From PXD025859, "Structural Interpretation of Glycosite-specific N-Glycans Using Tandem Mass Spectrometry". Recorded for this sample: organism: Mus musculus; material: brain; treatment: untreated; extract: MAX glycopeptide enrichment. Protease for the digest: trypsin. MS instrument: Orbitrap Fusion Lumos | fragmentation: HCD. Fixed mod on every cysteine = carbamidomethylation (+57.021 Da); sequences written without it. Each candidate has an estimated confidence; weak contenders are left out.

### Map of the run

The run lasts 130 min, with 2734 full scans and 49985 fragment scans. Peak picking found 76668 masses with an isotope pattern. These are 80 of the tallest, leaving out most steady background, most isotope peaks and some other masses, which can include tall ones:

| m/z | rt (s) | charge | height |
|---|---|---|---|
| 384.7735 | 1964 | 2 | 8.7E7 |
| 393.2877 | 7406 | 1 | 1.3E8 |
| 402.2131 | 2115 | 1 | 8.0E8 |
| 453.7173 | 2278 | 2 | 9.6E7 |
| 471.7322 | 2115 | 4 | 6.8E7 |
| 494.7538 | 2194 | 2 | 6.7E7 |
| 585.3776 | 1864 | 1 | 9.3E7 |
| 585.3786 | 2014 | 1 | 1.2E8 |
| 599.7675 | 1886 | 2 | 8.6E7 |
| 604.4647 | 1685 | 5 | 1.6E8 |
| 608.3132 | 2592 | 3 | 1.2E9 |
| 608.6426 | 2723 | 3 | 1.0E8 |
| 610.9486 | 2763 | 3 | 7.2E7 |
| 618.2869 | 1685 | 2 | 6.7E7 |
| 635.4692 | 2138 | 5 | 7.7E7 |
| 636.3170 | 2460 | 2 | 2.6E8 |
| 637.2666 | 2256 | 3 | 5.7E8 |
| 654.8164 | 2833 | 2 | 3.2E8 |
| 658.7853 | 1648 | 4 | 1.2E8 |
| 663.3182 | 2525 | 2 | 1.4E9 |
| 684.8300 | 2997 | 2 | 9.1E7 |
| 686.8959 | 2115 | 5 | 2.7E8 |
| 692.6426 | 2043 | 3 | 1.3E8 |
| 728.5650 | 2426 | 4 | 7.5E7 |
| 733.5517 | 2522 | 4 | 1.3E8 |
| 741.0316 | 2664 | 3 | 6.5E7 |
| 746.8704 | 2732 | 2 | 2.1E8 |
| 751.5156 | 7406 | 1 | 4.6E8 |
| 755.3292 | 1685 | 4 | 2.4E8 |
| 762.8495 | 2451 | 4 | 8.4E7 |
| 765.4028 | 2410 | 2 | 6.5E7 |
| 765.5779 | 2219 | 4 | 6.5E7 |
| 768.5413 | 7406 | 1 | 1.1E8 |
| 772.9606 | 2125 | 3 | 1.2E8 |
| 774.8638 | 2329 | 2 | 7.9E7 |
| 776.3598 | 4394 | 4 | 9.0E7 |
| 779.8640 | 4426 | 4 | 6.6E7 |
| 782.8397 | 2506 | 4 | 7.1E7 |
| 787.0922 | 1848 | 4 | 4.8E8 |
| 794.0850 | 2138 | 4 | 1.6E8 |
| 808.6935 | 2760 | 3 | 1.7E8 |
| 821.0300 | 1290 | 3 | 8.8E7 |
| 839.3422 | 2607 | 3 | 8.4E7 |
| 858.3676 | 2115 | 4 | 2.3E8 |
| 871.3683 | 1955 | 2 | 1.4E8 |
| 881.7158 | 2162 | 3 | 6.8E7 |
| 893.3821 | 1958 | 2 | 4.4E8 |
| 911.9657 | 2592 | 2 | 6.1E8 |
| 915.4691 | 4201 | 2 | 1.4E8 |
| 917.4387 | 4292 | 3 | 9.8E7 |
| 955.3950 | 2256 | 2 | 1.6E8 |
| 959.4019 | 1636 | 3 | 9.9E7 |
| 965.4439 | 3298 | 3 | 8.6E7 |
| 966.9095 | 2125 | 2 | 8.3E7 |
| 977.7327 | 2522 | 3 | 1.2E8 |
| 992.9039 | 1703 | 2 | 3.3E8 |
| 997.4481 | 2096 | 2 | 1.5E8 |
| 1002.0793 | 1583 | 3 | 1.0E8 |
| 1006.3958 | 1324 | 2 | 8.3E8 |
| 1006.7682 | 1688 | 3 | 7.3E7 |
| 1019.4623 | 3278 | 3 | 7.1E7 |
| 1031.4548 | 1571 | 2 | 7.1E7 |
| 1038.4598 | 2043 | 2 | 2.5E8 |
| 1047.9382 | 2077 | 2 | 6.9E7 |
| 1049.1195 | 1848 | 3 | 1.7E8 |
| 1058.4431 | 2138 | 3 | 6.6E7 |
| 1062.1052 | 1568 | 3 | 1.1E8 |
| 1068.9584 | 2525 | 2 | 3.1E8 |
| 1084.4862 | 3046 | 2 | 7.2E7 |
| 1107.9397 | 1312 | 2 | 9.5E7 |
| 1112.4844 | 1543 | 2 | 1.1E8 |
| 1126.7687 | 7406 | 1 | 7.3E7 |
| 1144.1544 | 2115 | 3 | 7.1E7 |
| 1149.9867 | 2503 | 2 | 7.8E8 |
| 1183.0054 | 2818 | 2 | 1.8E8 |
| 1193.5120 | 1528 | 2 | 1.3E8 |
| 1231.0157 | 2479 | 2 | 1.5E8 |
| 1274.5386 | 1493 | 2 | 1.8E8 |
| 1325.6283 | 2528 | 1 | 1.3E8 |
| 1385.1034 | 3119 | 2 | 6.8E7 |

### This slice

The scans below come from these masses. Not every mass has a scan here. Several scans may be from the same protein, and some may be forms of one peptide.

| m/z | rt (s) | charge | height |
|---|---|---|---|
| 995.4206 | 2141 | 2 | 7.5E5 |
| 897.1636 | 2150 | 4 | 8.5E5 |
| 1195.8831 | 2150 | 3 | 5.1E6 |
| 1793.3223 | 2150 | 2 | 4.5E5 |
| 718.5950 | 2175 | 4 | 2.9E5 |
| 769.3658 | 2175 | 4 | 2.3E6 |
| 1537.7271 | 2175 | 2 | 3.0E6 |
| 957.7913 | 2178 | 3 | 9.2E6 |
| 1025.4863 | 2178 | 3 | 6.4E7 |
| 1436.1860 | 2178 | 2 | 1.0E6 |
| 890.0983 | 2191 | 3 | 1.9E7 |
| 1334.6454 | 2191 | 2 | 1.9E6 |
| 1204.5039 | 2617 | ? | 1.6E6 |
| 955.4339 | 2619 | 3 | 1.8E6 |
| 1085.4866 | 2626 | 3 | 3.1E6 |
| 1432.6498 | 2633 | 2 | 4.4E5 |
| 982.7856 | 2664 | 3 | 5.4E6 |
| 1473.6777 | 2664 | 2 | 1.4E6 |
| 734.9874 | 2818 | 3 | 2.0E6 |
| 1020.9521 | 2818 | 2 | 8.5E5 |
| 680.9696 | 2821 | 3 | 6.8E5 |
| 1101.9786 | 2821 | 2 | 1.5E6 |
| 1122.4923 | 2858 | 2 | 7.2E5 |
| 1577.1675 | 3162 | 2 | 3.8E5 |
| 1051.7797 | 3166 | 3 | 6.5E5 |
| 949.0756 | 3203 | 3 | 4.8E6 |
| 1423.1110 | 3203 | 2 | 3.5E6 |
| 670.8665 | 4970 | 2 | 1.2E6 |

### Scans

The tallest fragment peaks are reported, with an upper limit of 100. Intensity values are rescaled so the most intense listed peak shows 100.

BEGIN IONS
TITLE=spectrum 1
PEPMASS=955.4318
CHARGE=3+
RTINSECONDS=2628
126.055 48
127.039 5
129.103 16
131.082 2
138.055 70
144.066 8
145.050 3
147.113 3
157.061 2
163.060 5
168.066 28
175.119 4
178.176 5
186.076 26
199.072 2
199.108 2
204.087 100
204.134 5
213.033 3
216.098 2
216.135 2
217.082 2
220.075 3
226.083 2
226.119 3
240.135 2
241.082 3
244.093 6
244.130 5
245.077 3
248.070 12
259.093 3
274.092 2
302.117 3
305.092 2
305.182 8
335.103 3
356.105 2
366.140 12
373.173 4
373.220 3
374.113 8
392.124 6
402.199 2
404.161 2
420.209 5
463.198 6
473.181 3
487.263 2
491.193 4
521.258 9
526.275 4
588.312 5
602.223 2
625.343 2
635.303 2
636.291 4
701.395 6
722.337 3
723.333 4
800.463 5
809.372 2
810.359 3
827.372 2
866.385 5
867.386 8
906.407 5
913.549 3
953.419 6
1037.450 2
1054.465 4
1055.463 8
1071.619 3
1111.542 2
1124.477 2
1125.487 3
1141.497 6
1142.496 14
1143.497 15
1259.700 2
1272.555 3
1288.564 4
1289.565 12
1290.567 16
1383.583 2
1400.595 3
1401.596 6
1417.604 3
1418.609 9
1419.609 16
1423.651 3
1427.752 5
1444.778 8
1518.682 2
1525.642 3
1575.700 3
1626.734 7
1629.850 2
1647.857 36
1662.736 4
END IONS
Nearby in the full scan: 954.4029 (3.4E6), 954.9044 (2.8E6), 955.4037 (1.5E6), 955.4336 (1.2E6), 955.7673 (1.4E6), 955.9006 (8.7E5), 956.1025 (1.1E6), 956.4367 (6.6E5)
Peak annotations: 138.055 -> HexNAc fragment, 144.066 -> HexNAc fragment, 168.066 -> HexNAc-2H2O, 175.119 -> y1, 186.076 -> HexNAc-H2O, 199.108 -> int(PT), 204.087 -> HexNAc, 216.098 -> int(TN), 366.140 -> HexHexNAc, 373.220 -> y3, 487.263 -> y4, 588.312 -> y5, 701.395 -> y6, 800.463 -> y7, 913.549 -> y8, 1071.619 -> y10, 1259.700 -> y12, 1444.778 -> Y0, 1647.857 -> Y1
Leading candidate: AN[+1419.5022]STGTLVITNPTR
Match confidence: fairly high
Source protein: Contactin-1 (Cntn1, P12960)

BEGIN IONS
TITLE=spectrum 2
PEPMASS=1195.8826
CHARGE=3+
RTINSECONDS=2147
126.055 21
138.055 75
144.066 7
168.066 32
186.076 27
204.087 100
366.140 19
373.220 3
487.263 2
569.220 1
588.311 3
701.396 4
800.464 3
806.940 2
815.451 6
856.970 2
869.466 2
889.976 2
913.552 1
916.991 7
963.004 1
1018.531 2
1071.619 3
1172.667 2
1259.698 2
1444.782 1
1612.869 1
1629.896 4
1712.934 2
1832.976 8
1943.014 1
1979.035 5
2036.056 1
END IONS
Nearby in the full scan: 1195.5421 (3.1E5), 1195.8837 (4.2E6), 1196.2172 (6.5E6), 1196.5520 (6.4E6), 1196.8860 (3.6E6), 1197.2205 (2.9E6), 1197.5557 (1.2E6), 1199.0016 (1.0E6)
Peak annotations: 138.055 -> HexNAc fragment, 144.066 -> HexNAc fragment, 168.066 -> HexNAc-2H2O, 186.076 -> HexNAc-H2O, 204.087 -> HexNAc, 366.140 -> HexHexNAc, 373.220 -> y3, 487.263 -> y4, 588.311 -> y5, 701.396 -> y6, 800.464 -> y7, 815.451 -> Y0++, 913.552 -> y8, 916.991 -> Y1++, 1018.531 -> Y2++, 1071.619 -> y10, 1172.667 -> y11, 1259.698 -> y12, 1444.782 -> y14, 1629.896 -> Y0, 1832.976 -> Y1, 1979.035 -> Y1+Fuc, 2036.056 -> Y2
Leading candidate: GKANSTGTLVITNPTR plus an N-glycan near 1956 Da; its composition is open
Match confidence: fairly high
Source protein: Contactin-1 (Cntn1, P12960)

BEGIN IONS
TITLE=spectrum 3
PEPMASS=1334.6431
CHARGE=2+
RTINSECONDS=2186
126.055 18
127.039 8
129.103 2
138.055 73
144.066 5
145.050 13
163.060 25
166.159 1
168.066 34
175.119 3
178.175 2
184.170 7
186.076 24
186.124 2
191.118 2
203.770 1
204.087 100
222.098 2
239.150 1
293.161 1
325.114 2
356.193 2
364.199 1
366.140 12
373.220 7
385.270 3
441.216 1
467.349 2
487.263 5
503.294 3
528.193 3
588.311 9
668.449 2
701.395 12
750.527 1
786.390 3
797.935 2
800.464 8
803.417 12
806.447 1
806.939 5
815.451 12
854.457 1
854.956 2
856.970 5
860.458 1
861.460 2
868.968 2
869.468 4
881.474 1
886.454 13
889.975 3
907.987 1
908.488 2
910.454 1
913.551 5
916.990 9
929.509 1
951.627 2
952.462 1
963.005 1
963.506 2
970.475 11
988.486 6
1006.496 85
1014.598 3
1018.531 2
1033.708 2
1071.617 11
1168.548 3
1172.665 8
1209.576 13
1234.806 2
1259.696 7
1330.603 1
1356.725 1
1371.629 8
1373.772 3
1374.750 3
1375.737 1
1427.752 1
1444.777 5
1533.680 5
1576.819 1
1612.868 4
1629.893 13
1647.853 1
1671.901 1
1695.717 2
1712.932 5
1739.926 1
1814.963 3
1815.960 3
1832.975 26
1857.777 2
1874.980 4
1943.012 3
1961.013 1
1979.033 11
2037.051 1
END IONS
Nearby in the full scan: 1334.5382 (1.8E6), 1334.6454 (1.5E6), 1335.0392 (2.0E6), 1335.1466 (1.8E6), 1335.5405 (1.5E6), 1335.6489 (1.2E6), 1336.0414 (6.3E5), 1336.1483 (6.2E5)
Peak annotations: 138.055 -> HexNAc fragment, 144.066 -> HexNAc fragment, 168.066 -> HexNAc-2H2O, 175.119 -> y1, 186.076 -> HexNAc-H2O, 186.124 -> b2, 204.087 -> HexNAc, 239.150 -> b3-H2O, 356.193 -> y3-NH3, 366.140 -> HexHexNAc, 373.220 -> y3, 487.263 -> y4, 528.193 -> Hex2HexNAc, 588.311 -> y5, 701.395 -> y6, 800.464 -> y7, 815.451 -> Y0++, 913.551 -> y8, 916.990 -> Y1++, 929.509 -> b10, 1014.598 -> y9, 1018.531 -> Y2++, 1071.617 -> y10, 1172.665 -> y11, 1259.696 -> y12, 1356.725 -> y13-NH3, 1427.752 -> y14-NH3, 1444.777 -> y14, 1629.893 -> Y0, 1832.975 -> Y1, 1979.033 -> Y1+Fuc
Leading candidate: GKAN[+1038.3751]STGTLVITNPTR
Match confidence: fairly high
Source protein: Contactin-1 (Cntn1, P12960)

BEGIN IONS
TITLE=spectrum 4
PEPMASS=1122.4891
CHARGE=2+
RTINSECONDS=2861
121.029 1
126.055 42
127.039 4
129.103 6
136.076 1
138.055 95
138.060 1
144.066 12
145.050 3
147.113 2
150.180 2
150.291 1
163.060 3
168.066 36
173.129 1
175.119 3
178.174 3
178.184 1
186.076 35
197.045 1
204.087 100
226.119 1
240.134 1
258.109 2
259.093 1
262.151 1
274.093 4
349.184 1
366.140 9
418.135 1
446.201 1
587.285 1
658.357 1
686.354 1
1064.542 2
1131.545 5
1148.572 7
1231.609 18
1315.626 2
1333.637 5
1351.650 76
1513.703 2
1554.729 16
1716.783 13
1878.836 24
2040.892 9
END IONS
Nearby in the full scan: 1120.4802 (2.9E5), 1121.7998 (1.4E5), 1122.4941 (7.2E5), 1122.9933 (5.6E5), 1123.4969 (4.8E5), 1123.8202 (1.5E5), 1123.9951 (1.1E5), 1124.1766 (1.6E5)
Peak annotations: 138.055 -> HexNAc fragment, 144.066 -> HexNAc fragment, 168.066 -> HexNAc-2H2O, 175.119 -> y1, 186.076 -> HexNAc-H2O, 204.087 -> HexNAc, 262.151 -> y2, 349.184 -> y3, 366.140 -> HexHexNAc, 446.201 -> y4-NH3, 587.285 -> b5, 658.357 -> y6-NH3, 686.354 -> b6, 1148.572 -> Y0, 1351.650 -> Y1, 1554.729 -> Y2, 1716.783 -> Y3, 1878.836 -> Y4, 2040.892 -> Y5
Leading candidate: GTEWLVN[+1095.3966]SSR
Match confidence: fairly high
Source protein: Contactin-1 (Cntn1, P12960)

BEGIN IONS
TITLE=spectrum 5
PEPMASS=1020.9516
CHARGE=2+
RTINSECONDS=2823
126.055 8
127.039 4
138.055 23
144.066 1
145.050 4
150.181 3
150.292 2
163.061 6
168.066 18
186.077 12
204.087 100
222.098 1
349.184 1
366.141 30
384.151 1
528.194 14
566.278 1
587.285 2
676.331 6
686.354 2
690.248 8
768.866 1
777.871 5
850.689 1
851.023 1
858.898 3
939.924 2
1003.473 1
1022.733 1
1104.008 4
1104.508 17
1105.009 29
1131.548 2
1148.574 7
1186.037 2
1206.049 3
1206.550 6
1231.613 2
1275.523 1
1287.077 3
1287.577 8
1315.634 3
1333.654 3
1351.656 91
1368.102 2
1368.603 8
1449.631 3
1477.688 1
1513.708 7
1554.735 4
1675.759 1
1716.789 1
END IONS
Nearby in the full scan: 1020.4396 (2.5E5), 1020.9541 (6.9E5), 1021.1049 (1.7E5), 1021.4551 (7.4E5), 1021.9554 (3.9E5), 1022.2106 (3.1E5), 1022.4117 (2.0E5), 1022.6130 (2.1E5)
Peak annotations: 138.055 -> HexNAc fragment, 144.066 -> HexNAc fragment, 168.066 -> HexNAc-2H2O, 186.077 -> HexNAc-H2O, 204.087 -> HexNAc, 349.184 -> y3, 366.141 -> HexHexNAc, 528.194 -> Hex2HexNAc, 587.285 -> b5, 676.331 -> Y1++, 686.354 -> b6, 777.871 -> Y2++, 858.898 -> Y3++, 939.924 -> Y4++, 1148.574 -> Y0, 1351.656 -> Y1, 1554.735 -> Y2, 1716.789 -> Y3
Leading candidate: GTEWLVN[+892.3172]SSR
Match confidence: fairly high
Source protein: Contactin-1 (Cntn1, P12960)

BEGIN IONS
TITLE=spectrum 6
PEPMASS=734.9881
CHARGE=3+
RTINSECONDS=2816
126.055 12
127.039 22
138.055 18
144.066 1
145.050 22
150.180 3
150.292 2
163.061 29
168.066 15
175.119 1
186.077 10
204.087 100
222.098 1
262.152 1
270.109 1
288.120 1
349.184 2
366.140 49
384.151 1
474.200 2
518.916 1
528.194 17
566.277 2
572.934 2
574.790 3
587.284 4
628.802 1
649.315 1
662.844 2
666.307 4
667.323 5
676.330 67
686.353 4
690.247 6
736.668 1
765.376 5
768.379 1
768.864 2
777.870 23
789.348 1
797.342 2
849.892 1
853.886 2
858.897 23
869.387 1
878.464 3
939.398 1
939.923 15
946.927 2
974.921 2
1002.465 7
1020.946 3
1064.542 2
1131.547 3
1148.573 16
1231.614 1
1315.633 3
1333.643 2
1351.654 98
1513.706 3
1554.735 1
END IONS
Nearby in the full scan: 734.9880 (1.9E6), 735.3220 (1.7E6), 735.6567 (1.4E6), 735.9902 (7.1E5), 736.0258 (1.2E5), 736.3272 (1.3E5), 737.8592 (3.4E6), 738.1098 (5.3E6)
Peak annotations: 138.055 -> HexNAc fragment, 144.066 -> HexNAc fragment, 168.066 -> HexNAc-2H2O, 175.119 -> y1, 186.077 -> HexNAc-H2O, 204.087 -> HexNAc, 262.152 -> y2, 270.109 -> b3-H2O, 288.120 -> b3, 349.184 -> y3, 366.140 -> HexHexNAc, 474.200 -> b4, 518.916 -> Y2+++, 528.194 -> Hex2HexNAc, 572.934 -> Y3+++, 574.790 -> Y0++, 587.284 -> b5, 676.330 -> Y1++, 686.353 -> b6, 777.870 -> Y2++, 858.897 -> Y3++, 939.923 -> Y4++, 1020.946 -> Y5++, 1148.573 -> Y0, 1351.654 -> Y1, 1554.735 -> Y2
Leading candidate: GTEWLVN[+1054.3700]SSR
Match confidence: fairly high
Source protein: Contactin-1 (Cntn1, P12960)

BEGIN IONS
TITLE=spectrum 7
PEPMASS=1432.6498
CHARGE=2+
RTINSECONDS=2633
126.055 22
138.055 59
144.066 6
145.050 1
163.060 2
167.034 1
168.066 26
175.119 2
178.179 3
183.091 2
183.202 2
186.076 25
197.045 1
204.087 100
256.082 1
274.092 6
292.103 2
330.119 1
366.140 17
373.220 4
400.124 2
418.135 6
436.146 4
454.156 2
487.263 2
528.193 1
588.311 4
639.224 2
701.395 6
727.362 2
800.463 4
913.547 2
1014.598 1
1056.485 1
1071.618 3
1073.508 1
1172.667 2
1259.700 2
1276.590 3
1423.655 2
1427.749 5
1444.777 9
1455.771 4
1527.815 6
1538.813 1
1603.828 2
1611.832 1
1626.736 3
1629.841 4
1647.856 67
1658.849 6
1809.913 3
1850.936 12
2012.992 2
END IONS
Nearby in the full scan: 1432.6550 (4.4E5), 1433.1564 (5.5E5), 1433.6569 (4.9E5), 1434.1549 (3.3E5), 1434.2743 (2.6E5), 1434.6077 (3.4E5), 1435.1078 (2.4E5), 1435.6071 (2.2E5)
Peak annotations: 138.055 -> HexNAc fragment, 144.066 -> HexNAc fragment, 168.066 -> HexNAc-2H2O, 175.119 -> y1, 186.076 -> HexNAc-H2O, 204.087 -> HexNAc, 366.140 -> HexHexNAc, 373.220 -> y3, 487.263 -> y4, 528.193 -> Hex2HexNAc, 588.311 -> y5, 701.395 -> y6, 727.362 -> b8-NH3, 800.463 -> y7, 913.547 -> y8, 1014.598 -> y9, 1071.618 -> y10, 1172.667 -> y11, 1259.700 -> y12, 1444.777 -> Y0, 1647.856 -> Y1, 1850.936 -> Y2, 2012.992 -> Y3
Leading candidate: ANSTGTLVITNPTR plus an N-glycan near 1420 Da; its composition is open
Match confidence: fairly high
Source protein: Contactin-1 (Cntn1, P12960)

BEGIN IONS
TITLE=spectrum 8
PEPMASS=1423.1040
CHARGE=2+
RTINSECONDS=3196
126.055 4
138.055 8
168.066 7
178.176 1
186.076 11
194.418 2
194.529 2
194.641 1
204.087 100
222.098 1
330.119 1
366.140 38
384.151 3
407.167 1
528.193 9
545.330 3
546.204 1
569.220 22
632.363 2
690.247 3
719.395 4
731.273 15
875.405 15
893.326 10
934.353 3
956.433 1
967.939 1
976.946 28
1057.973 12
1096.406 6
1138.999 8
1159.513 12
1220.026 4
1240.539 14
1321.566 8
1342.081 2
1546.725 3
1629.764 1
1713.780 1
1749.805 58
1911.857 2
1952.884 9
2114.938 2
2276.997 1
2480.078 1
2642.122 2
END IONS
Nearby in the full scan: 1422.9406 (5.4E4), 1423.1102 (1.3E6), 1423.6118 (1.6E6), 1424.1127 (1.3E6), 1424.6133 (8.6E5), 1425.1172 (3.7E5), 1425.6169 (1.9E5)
Peak annotations: 138.055 -> HexNAc fragment, 168.066 -> HexNAc-2H2O, 186.076 -> HexNAc-H2O, 204.087 -> HexNAc, 366.140 -> HexHexNAc, 528.193 -> Hex2HexNAc, 545.330 -> y5, 632.363 -> y6, 719.395 -> y7, 875.405 -> Y1++, 976.946 -> Y2++, 1057.973 -> Y3++, 1138.999 -> Y4++, 1220.026 -> Y5++, 1546.725 -> Y0, 1749.805 -> Y1, 1952.884 -> Y2, 2114.938 -> Y3, 2276.997 -> Y4
Leading candidate: GN[+1298.4760]YSCFVSSPSITK
Match confidence: fairly high
Source protein: Contactin-1 (Cntn1, P12960)

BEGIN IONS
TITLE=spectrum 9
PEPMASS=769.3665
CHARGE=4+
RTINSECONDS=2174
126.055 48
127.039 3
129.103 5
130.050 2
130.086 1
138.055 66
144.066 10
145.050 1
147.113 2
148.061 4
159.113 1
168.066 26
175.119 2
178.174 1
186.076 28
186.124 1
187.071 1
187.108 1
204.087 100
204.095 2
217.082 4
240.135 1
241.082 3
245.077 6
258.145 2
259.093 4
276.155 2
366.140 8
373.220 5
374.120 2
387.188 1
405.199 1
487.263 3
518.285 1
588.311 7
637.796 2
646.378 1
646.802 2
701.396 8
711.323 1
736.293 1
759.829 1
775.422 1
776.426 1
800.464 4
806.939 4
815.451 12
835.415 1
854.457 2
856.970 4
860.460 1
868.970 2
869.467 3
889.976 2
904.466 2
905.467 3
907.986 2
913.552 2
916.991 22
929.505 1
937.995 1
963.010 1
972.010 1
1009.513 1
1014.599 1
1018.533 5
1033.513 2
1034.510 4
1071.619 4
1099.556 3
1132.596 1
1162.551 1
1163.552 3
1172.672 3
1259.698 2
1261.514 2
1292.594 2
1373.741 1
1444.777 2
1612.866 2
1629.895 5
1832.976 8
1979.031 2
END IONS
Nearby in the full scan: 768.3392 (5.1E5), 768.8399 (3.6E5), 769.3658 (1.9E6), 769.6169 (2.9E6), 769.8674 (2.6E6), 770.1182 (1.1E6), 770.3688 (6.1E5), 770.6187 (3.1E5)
Peak annotations: 138.055 -> HexNAc fragment, 144.066 -> HexNAc fragment, 168.066 -> HexNAc-2H2O, 175.119 -> y1, 186.076 -> HexNAc-H2O, 186.124 -> b2, 204.087 -> HexNAc, 240.135 -> b3-NH3, 366.140 -> HexHexNAc, 373.220 -> y3, 487.263 -> y4, 588.311 -> y5, 701.396 -> y6, 800.464 -> y7, 815.451 -> Y0++, 913.552 -> y8, 916.991 -> Y1++, 929.505 -> b10, 1014.599 -> y9, 1018.533 -> Y2++, 1071.619 -> y10, 1099.556 -> Y3++, 1172.672 -> y11, 1259.698 -> y12, 1373.741 -> y13, 1444.777 -> y14, 1629.895 -> Y0, 1832.976 -> Y1, 1979.031 -> Y1+Fuc
Leading candidate: GKAN[+1444.5339]STGTLVITNPTR
Match confidence: fairly high
Source protein: Contactin-1 (Cntn1, P12960)

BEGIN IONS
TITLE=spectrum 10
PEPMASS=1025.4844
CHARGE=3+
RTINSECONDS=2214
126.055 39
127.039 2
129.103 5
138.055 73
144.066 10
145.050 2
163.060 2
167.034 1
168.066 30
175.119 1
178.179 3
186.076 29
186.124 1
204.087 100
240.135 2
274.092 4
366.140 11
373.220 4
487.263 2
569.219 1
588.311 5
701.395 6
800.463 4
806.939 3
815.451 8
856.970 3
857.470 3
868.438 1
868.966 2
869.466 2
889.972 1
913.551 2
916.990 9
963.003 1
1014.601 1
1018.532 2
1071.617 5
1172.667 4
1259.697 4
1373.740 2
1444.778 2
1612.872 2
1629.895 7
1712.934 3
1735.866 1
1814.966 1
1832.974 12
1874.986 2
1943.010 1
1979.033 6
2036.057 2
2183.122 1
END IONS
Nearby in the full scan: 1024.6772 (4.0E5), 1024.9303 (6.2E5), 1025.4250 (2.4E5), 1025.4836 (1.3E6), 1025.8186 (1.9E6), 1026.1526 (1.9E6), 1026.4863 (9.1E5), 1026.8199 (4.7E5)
Peak annotations: 138.055 -> HexNAc fragment, 144.066 -> HexNAc fragment, 168.066 -> HexNAc-2H2O, 175.119 -> y1, 186.076 -> HexNAc-H2O, 186.124 -> b2, 204.087 -> HexNAc, 240.135 -> b3-NH3, 366.140 -> HexHexNAc, 373.220 -> y3, 487.263 -> y4, 588.311 -> y5, 701.395 -> y6, 800.463 -> y7, 815.451 -> Y0++, 913.551 -> y8, 916.990 -> Y1++, 1014.601 -> y9, 1018.532 -> Y2++, 1071.617 -> y10, 1172.667 -> y11, 1259.697 -> y12, 1373.740 -> y13, 1444.778 -> y14, 1629.895 -> Y0, 1832.974 -> Y1, 1979.033 -> Y1+Fuc, 2036.057 -> Y2
Leading candidate: GKAN[+1444.5339]STGTLVITNPTR
Match confidence: fairly high
Source protein: Contactin-1 (Cntn1, P12960)

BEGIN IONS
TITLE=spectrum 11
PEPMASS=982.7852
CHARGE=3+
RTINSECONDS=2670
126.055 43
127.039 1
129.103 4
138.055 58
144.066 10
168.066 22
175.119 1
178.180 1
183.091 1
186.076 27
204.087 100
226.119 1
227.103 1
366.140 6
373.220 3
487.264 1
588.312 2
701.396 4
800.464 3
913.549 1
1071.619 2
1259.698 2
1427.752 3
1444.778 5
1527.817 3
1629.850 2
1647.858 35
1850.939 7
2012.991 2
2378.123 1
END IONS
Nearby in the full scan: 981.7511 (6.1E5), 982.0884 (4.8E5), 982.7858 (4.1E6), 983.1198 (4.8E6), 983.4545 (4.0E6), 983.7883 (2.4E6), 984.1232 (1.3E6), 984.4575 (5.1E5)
Peak annotations: 138.055 -> HexNAc fragment, 144.066 -> HexNAc fragment, 168.066 -> HexNAc-2H2O, 175.119 -> y1, 186.076 -> HexNAc-H2O, 204.087 -> HexNAc, 366.140 -> HexHexNAc, 373.220 -> y3, 487.264 -> y4, 588.312 -> y5, 701.396 -> y6, 800.464 -> y7, 913.549 -> y8, 1071.619 -> y10, 1259.698 -> y12, 1444.778 -> Y0, 1647.858 -> Y1, 1850.939 -> Y2, 2012.991 -> Y3
Leading candidate: AN[+1501.5553]STGTLVITNPTR
Match confidence: fairly high
Source protein: Contactin-1 (Cntn1, P12960)

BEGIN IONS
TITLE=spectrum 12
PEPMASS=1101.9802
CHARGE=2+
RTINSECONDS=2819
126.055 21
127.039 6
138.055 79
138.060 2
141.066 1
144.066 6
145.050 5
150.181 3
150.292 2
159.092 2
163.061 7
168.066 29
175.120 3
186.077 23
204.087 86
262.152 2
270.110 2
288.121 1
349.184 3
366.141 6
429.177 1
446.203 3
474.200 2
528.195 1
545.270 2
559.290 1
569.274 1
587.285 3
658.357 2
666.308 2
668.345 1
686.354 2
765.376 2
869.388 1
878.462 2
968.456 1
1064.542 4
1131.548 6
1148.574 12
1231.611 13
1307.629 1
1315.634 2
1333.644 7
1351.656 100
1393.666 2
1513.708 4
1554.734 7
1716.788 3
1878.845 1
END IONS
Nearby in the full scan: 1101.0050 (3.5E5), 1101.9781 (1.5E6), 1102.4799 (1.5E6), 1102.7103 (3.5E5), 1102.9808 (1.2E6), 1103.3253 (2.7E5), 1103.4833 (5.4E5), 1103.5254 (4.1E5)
Peak annotations: 138.055 -> HexNAc fragment, 141.066 -> b2-H2O, 144.066 -> HexNAc fragment, 159.092 -> immonium W, 168.066 -> HexNAc-2H2O, 175.120 -> y1, 186.077 -> HexNAc-H2O, 204.087 -> HexNAc, 262.152 -> y2, 270.110 -> b3-H2O, 288.121 -> b3, 349.184 -> y3, 366.141 -> HexHexNAc, 446.203 -> y4-NH3, 474.200 -> b4, 528.195 -> Hex2HexNAc, 545.270 -> y5-NH3, 559.290 -> a5, 569.274 -> b5-H2O, 587.285 -> b5, 658.357 -> y6-NH3, 668.345 -> b6-H2O, 686.354 -> b6, 1148.574 -> Y0, 1351.656 -> Y1, 1554.734 -> Y2, 1716.788 -> Y3, 1878.845 -> Y4
Leading candidate: GTEWLVN[+1054.3700]SSR
Match confidence: fairly high
Source protein: Contactin-1 (Cntn1, P12960)

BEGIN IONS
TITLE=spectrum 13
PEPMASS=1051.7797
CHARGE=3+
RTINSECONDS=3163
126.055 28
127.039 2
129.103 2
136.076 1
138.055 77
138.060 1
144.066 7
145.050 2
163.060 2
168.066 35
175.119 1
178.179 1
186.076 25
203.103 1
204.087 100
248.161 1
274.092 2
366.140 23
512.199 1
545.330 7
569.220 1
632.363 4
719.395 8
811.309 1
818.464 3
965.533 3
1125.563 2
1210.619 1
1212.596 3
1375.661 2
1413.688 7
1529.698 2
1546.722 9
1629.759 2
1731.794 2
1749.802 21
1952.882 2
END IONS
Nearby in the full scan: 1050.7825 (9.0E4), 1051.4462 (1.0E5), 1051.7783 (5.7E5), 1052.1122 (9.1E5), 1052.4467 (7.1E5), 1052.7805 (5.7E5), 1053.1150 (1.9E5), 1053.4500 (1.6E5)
Peak annotations: 129.103 -> y1-H2O, 136.076 -> immonium Y, 138.055 -> HexNAc fragment, 144.066 -> HexNAc fragment, 168.066 -> HexNAc-2H2O, 186.076 -> HexNAc-H2O, 204.087 -> HexNAc, 248.161 -> y2, 366.140 -> HexHexNAc, 512.199 -> HexHexNAcFuc, 545.330 -> y5, 632.363 -> y6, 719.395 -> y7, 811.309 -> b7-NH3, 818.464 -> y8, 965.533 -> y9, 1125.563 -> y10, 1212.596 -> y11, 1375.661 -> y12, 1546.722 -> Y0, 1749.802 -> Y1, 1952.882 -> Y2
Leading candidate: GN[+1606.5867]YSCFVSSPSITK
Match confidence: fairly high
Source protein: Contactin-1 (Cntn1, P12960)

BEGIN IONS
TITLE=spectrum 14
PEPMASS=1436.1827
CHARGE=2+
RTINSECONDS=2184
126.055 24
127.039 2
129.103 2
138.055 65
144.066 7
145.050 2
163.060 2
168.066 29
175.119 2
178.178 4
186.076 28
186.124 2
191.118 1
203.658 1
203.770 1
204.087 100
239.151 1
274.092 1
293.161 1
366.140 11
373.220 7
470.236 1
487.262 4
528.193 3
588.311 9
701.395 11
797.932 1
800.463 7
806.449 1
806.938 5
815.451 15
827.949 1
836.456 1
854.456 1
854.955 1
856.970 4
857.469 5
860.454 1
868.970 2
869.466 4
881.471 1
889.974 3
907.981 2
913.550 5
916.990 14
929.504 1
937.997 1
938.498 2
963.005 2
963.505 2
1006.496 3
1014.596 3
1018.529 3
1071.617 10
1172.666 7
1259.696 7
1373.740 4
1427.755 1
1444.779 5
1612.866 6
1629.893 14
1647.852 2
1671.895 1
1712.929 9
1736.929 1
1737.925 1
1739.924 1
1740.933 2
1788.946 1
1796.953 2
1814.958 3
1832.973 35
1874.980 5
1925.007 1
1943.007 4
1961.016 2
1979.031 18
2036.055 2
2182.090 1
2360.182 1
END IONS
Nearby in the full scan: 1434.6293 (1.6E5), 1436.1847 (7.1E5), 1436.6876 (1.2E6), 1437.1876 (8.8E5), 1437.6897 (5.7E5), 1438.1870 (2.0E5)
Peak annotations: 138.055 -> HexNAc fragment, 144.066 -> HexNAc fragment, 168.066 -> HexNAc-2H2O, 175.119 -> y1, 186.076 -> HexNAc-H2O, 186.124 -> b2, 204.087 -> HexNAc, 239.151 -> b3-H2O, 366.140 -> HexHexNAc, 373.220 -> y3, 470.236 -> y4-NH3, 487.262 -> y4, 528.193 -> Hex2HexNAc, 588.311 -> y5, 701.395 -> y6, 800.463 -> y7, 815.451 -> Y0++, 913.550 -> y8, 916.990 -> Y1++, 929.504 -> b10, 1014.596 -> y9, 1018.529 -> Y2++, 1071.617 -> y10, 1172.666 -> y11, 1259.696 -> y12, 1373.740 -> y13, 1427.755 -> y14-NH3, 1444.779 -> y14, 1629.893 -> Y0, 1832.973 -> Y1, 1979.031 -> Y1+Fuc, 2036.055 -> Y2
Leading candidate: GKAN[+1241.4545]STGTLVITNPTR
Match confidence: fairly high
Source protein: Contactin-1 (Cntn1, P12960)

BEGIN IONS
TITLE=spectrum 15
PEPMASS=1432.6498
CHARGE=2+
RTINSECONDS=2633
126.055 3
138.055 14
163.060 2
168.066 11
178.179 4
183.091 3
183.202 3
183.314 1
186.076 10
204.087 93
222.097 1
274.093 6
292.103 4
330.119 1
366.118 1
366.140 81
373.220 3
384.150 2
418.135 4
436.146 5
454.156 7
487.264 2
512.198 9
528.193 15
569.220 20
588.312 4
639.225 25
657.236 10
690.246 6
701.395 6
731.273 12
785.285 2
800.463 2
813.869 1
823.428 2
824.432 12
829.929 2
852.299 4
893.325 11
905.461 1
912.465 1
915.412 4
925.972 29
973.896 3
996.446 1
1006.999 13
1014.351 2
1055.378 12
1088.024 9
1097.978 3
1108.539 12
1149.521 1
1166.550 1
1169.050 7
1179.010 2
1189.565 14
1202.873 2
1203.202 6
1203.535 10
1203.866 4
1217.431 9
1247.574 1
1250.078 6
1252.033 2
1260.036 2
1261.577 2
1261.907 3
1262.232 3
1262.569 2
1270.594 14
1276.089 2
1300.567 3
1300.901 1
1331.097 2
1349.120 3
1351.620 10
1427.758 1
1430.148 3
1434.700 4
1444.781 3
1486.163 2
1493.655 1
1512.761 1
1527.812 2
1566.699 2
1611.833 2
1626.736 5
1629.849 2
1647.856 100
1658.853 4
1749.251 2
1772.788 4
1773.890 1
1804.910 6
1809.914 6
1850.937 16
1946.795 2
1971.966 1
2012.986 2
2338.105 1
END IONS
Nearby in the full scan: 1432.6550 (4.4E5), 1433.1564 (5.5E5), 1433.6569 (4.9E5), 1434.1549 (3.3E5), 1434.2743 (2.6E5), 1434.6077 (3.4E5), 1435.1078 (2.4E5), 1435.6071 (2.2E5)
Peak annotations: 138.055 -> HexNAc fragment, 168.066 -> HexNAc-2H2O, 186.076 -> HexNAc-H2O, 204.087 -> HexNAc, 366.140 -> HexHexNAc, 373.220 -> y3, 487.264 -> y4, 528.193 -> Hex2HexNAc, 588.312 -> y5, 701.395 -> y6, 800.463 -> y7, 824.432 -> Y1++, 925.972 -> Y2++, 1006.999 -> Y3++, 1088.024 -> Y4++, 1169.050 -> Y5++, 1444.781 -> Y0, 1647.856 -> Y1, 1850.937 -> Y2, 2012.986 -> Y3
Leading candidate: ANSTGTLVITNPTR with an N-glycan of about 1420 Da, composition not settled
Match confidence: fairly high
Source protein: Contactin-1 (Cntn1, P12960)

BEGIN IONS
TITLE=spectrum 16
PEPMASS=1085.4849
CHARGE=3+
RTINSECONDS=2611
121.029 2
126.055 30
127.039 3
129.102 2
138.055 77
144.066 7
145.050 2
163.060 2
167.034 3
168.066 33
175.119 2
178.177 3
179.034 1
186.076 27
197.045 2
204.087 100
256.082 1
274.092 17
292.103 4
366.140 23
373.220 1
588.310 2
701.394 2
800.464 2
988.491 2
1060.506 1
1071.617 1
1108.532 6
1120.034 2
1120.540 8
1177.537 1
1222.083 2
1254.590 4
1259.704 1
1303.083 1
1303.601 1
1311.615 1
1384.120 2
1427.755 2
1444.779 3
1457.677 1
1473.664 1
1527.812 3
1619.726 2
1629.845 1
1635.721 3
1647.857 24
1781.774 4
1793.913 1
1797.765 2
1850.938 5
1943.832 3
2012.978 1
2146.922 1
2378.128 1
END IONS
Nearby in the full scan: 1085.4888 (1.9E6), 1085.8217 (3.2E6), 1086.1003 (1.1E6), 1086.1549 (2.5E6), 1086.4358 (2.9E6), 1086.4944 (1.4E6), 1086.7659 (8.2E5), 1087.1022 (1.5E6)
Peak annotations: 138.055 -> HexNAc fragment, 144.066 -> HexNAc fragment, 168.066 -> HexNAc-2H2O, 175.119 -> y1, 186.076 -> HexNAc-H2O, 204.087 -> HexNAc, 366.140 -> HexHexNAc, 373.220 -> y3, 588.310 -> y5, 701.394 -> y6, 800.464 -> y7, 1071.617 -> y10, 1259.704 -> y12, 1444.779 -> Y0, 1647.857 -> Y1, 1793.913 -> Y1+Fuc, 1850.938 -> Y2, 2012.978 -> Y3
Leading candidate: ANSTGTLVITNPTR carrying about 1810 Da of N-glycan of unsettled composition
Match confidence: fairly high
Source protein: Contactin-1 (Cntn1, P12960)

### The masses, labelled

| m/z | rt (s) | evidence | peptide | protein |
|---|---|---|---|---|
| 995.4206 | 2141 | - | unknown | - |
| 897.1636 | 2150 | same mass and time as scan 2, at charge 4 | GKANSTGTLVITNPTR plus an N-glycan near 1956 Da; its composition is open | Cntn1 |
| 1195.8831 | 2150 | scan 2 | GKANSTGTLVITNPTR with an N-glycan of about 1956 Da, composition not settled | Cntn1 |
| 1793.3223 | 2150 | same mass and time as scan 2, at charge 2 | GKANSTGTLVITNPTR with an N-glycan of about 1956 Da, composition not settled | Cntn1 |
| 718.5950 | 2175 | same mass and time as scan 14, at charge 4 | GKAN[+1241.4545]STGTLVITNPTR | Cntn1 |
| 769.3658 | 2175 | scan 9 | GKAN[+1444.5339]STGTLVITNPTR | Cntn1 |
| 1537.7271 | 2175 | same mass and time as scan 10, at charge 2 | GKAN[+1444.5339]STGTLVITNPTR | Cntn1 |
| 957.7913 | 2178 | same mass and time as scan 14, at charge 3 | GKAN[+1241.4545]STGTLVITNPTR | Cntn1 |
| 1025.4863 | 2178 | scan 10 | GKAN[+1444.5339]STGTLVITNPTR | Cntn1 |
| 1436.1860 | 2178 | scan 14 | GKAN[+1241.4545]STGTLVITNPTR | Cntn1 |
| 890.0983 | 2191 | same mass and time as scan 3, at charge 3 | GKAN[+1038.3751]STGTLVITNPTR | Cntn1 |
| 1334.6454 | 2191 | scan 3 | GKAN[+1038.3751]STGTLVITNPTR | Cntn1 |
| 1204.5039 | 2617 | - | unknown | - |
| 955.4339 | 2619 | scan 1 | AN[+1419.5022]STGTLVITNPTR | Cntn1 |
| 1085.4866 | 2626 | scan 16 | ANSTGTLVITNPTR carrying about 1810 Da of N-glycan of unsettled composition | Cntn1 |
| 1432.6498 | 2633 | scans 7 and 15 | ANSTGTLVITNPTR with an N-glycan of about 1420 Da, composition not settled | Cntn1 |
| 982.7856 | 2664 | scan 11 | AN[+1501.5553]STGTLVITNPTR | Cntn1 |
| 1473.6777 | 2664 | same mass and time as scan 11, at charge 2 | AN[+1501.5553]STGTLVITNPTR | Cntn1 |
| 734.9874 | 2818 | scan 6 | GTEWLVN[+1054.3700]SSR | Cntn1 |
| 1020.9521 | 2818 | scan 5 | GTEWLVN[+892.3172]SSR | Cntn1 |
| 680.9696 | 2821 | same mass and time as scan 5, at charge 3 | GTEWLVN[+892.3172]SSR | Cntn1 |
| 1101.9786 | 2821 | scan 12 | GTEWLVN[+1054.3700]SSR | Cntn1 |
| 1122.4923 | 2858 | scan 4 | GTEWLVN[+1095.3966]SSR | Cntn1 |
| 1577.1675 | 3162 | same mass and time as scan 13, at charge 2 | GN[+1606.5867]YSCFVSSPSITK | Cntn1 |
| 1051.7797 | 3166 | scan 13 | GN[+1606.5867]YSCFVSSPSITK | Cntn1 |
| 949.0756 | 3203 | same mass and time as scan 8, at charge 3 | GN[+1298.4760]YSCFVSSPSITK | Cntn1 |
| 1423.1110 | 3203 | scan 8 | GN[+1298.4760]YSCFVSSPSITK | Cntn1 |
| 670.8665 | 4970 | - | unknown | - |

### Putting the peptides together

- Scans 1, 2, 3, 4, 5, 6, 7, 8, 9, 10, 11, 12, 13, 14, 15 and 16: 4 peptides of Contactin-1 (Cntn1, P12960). These scans cover residues 207-220, 451-460 and 491-506 of its 1020 residues.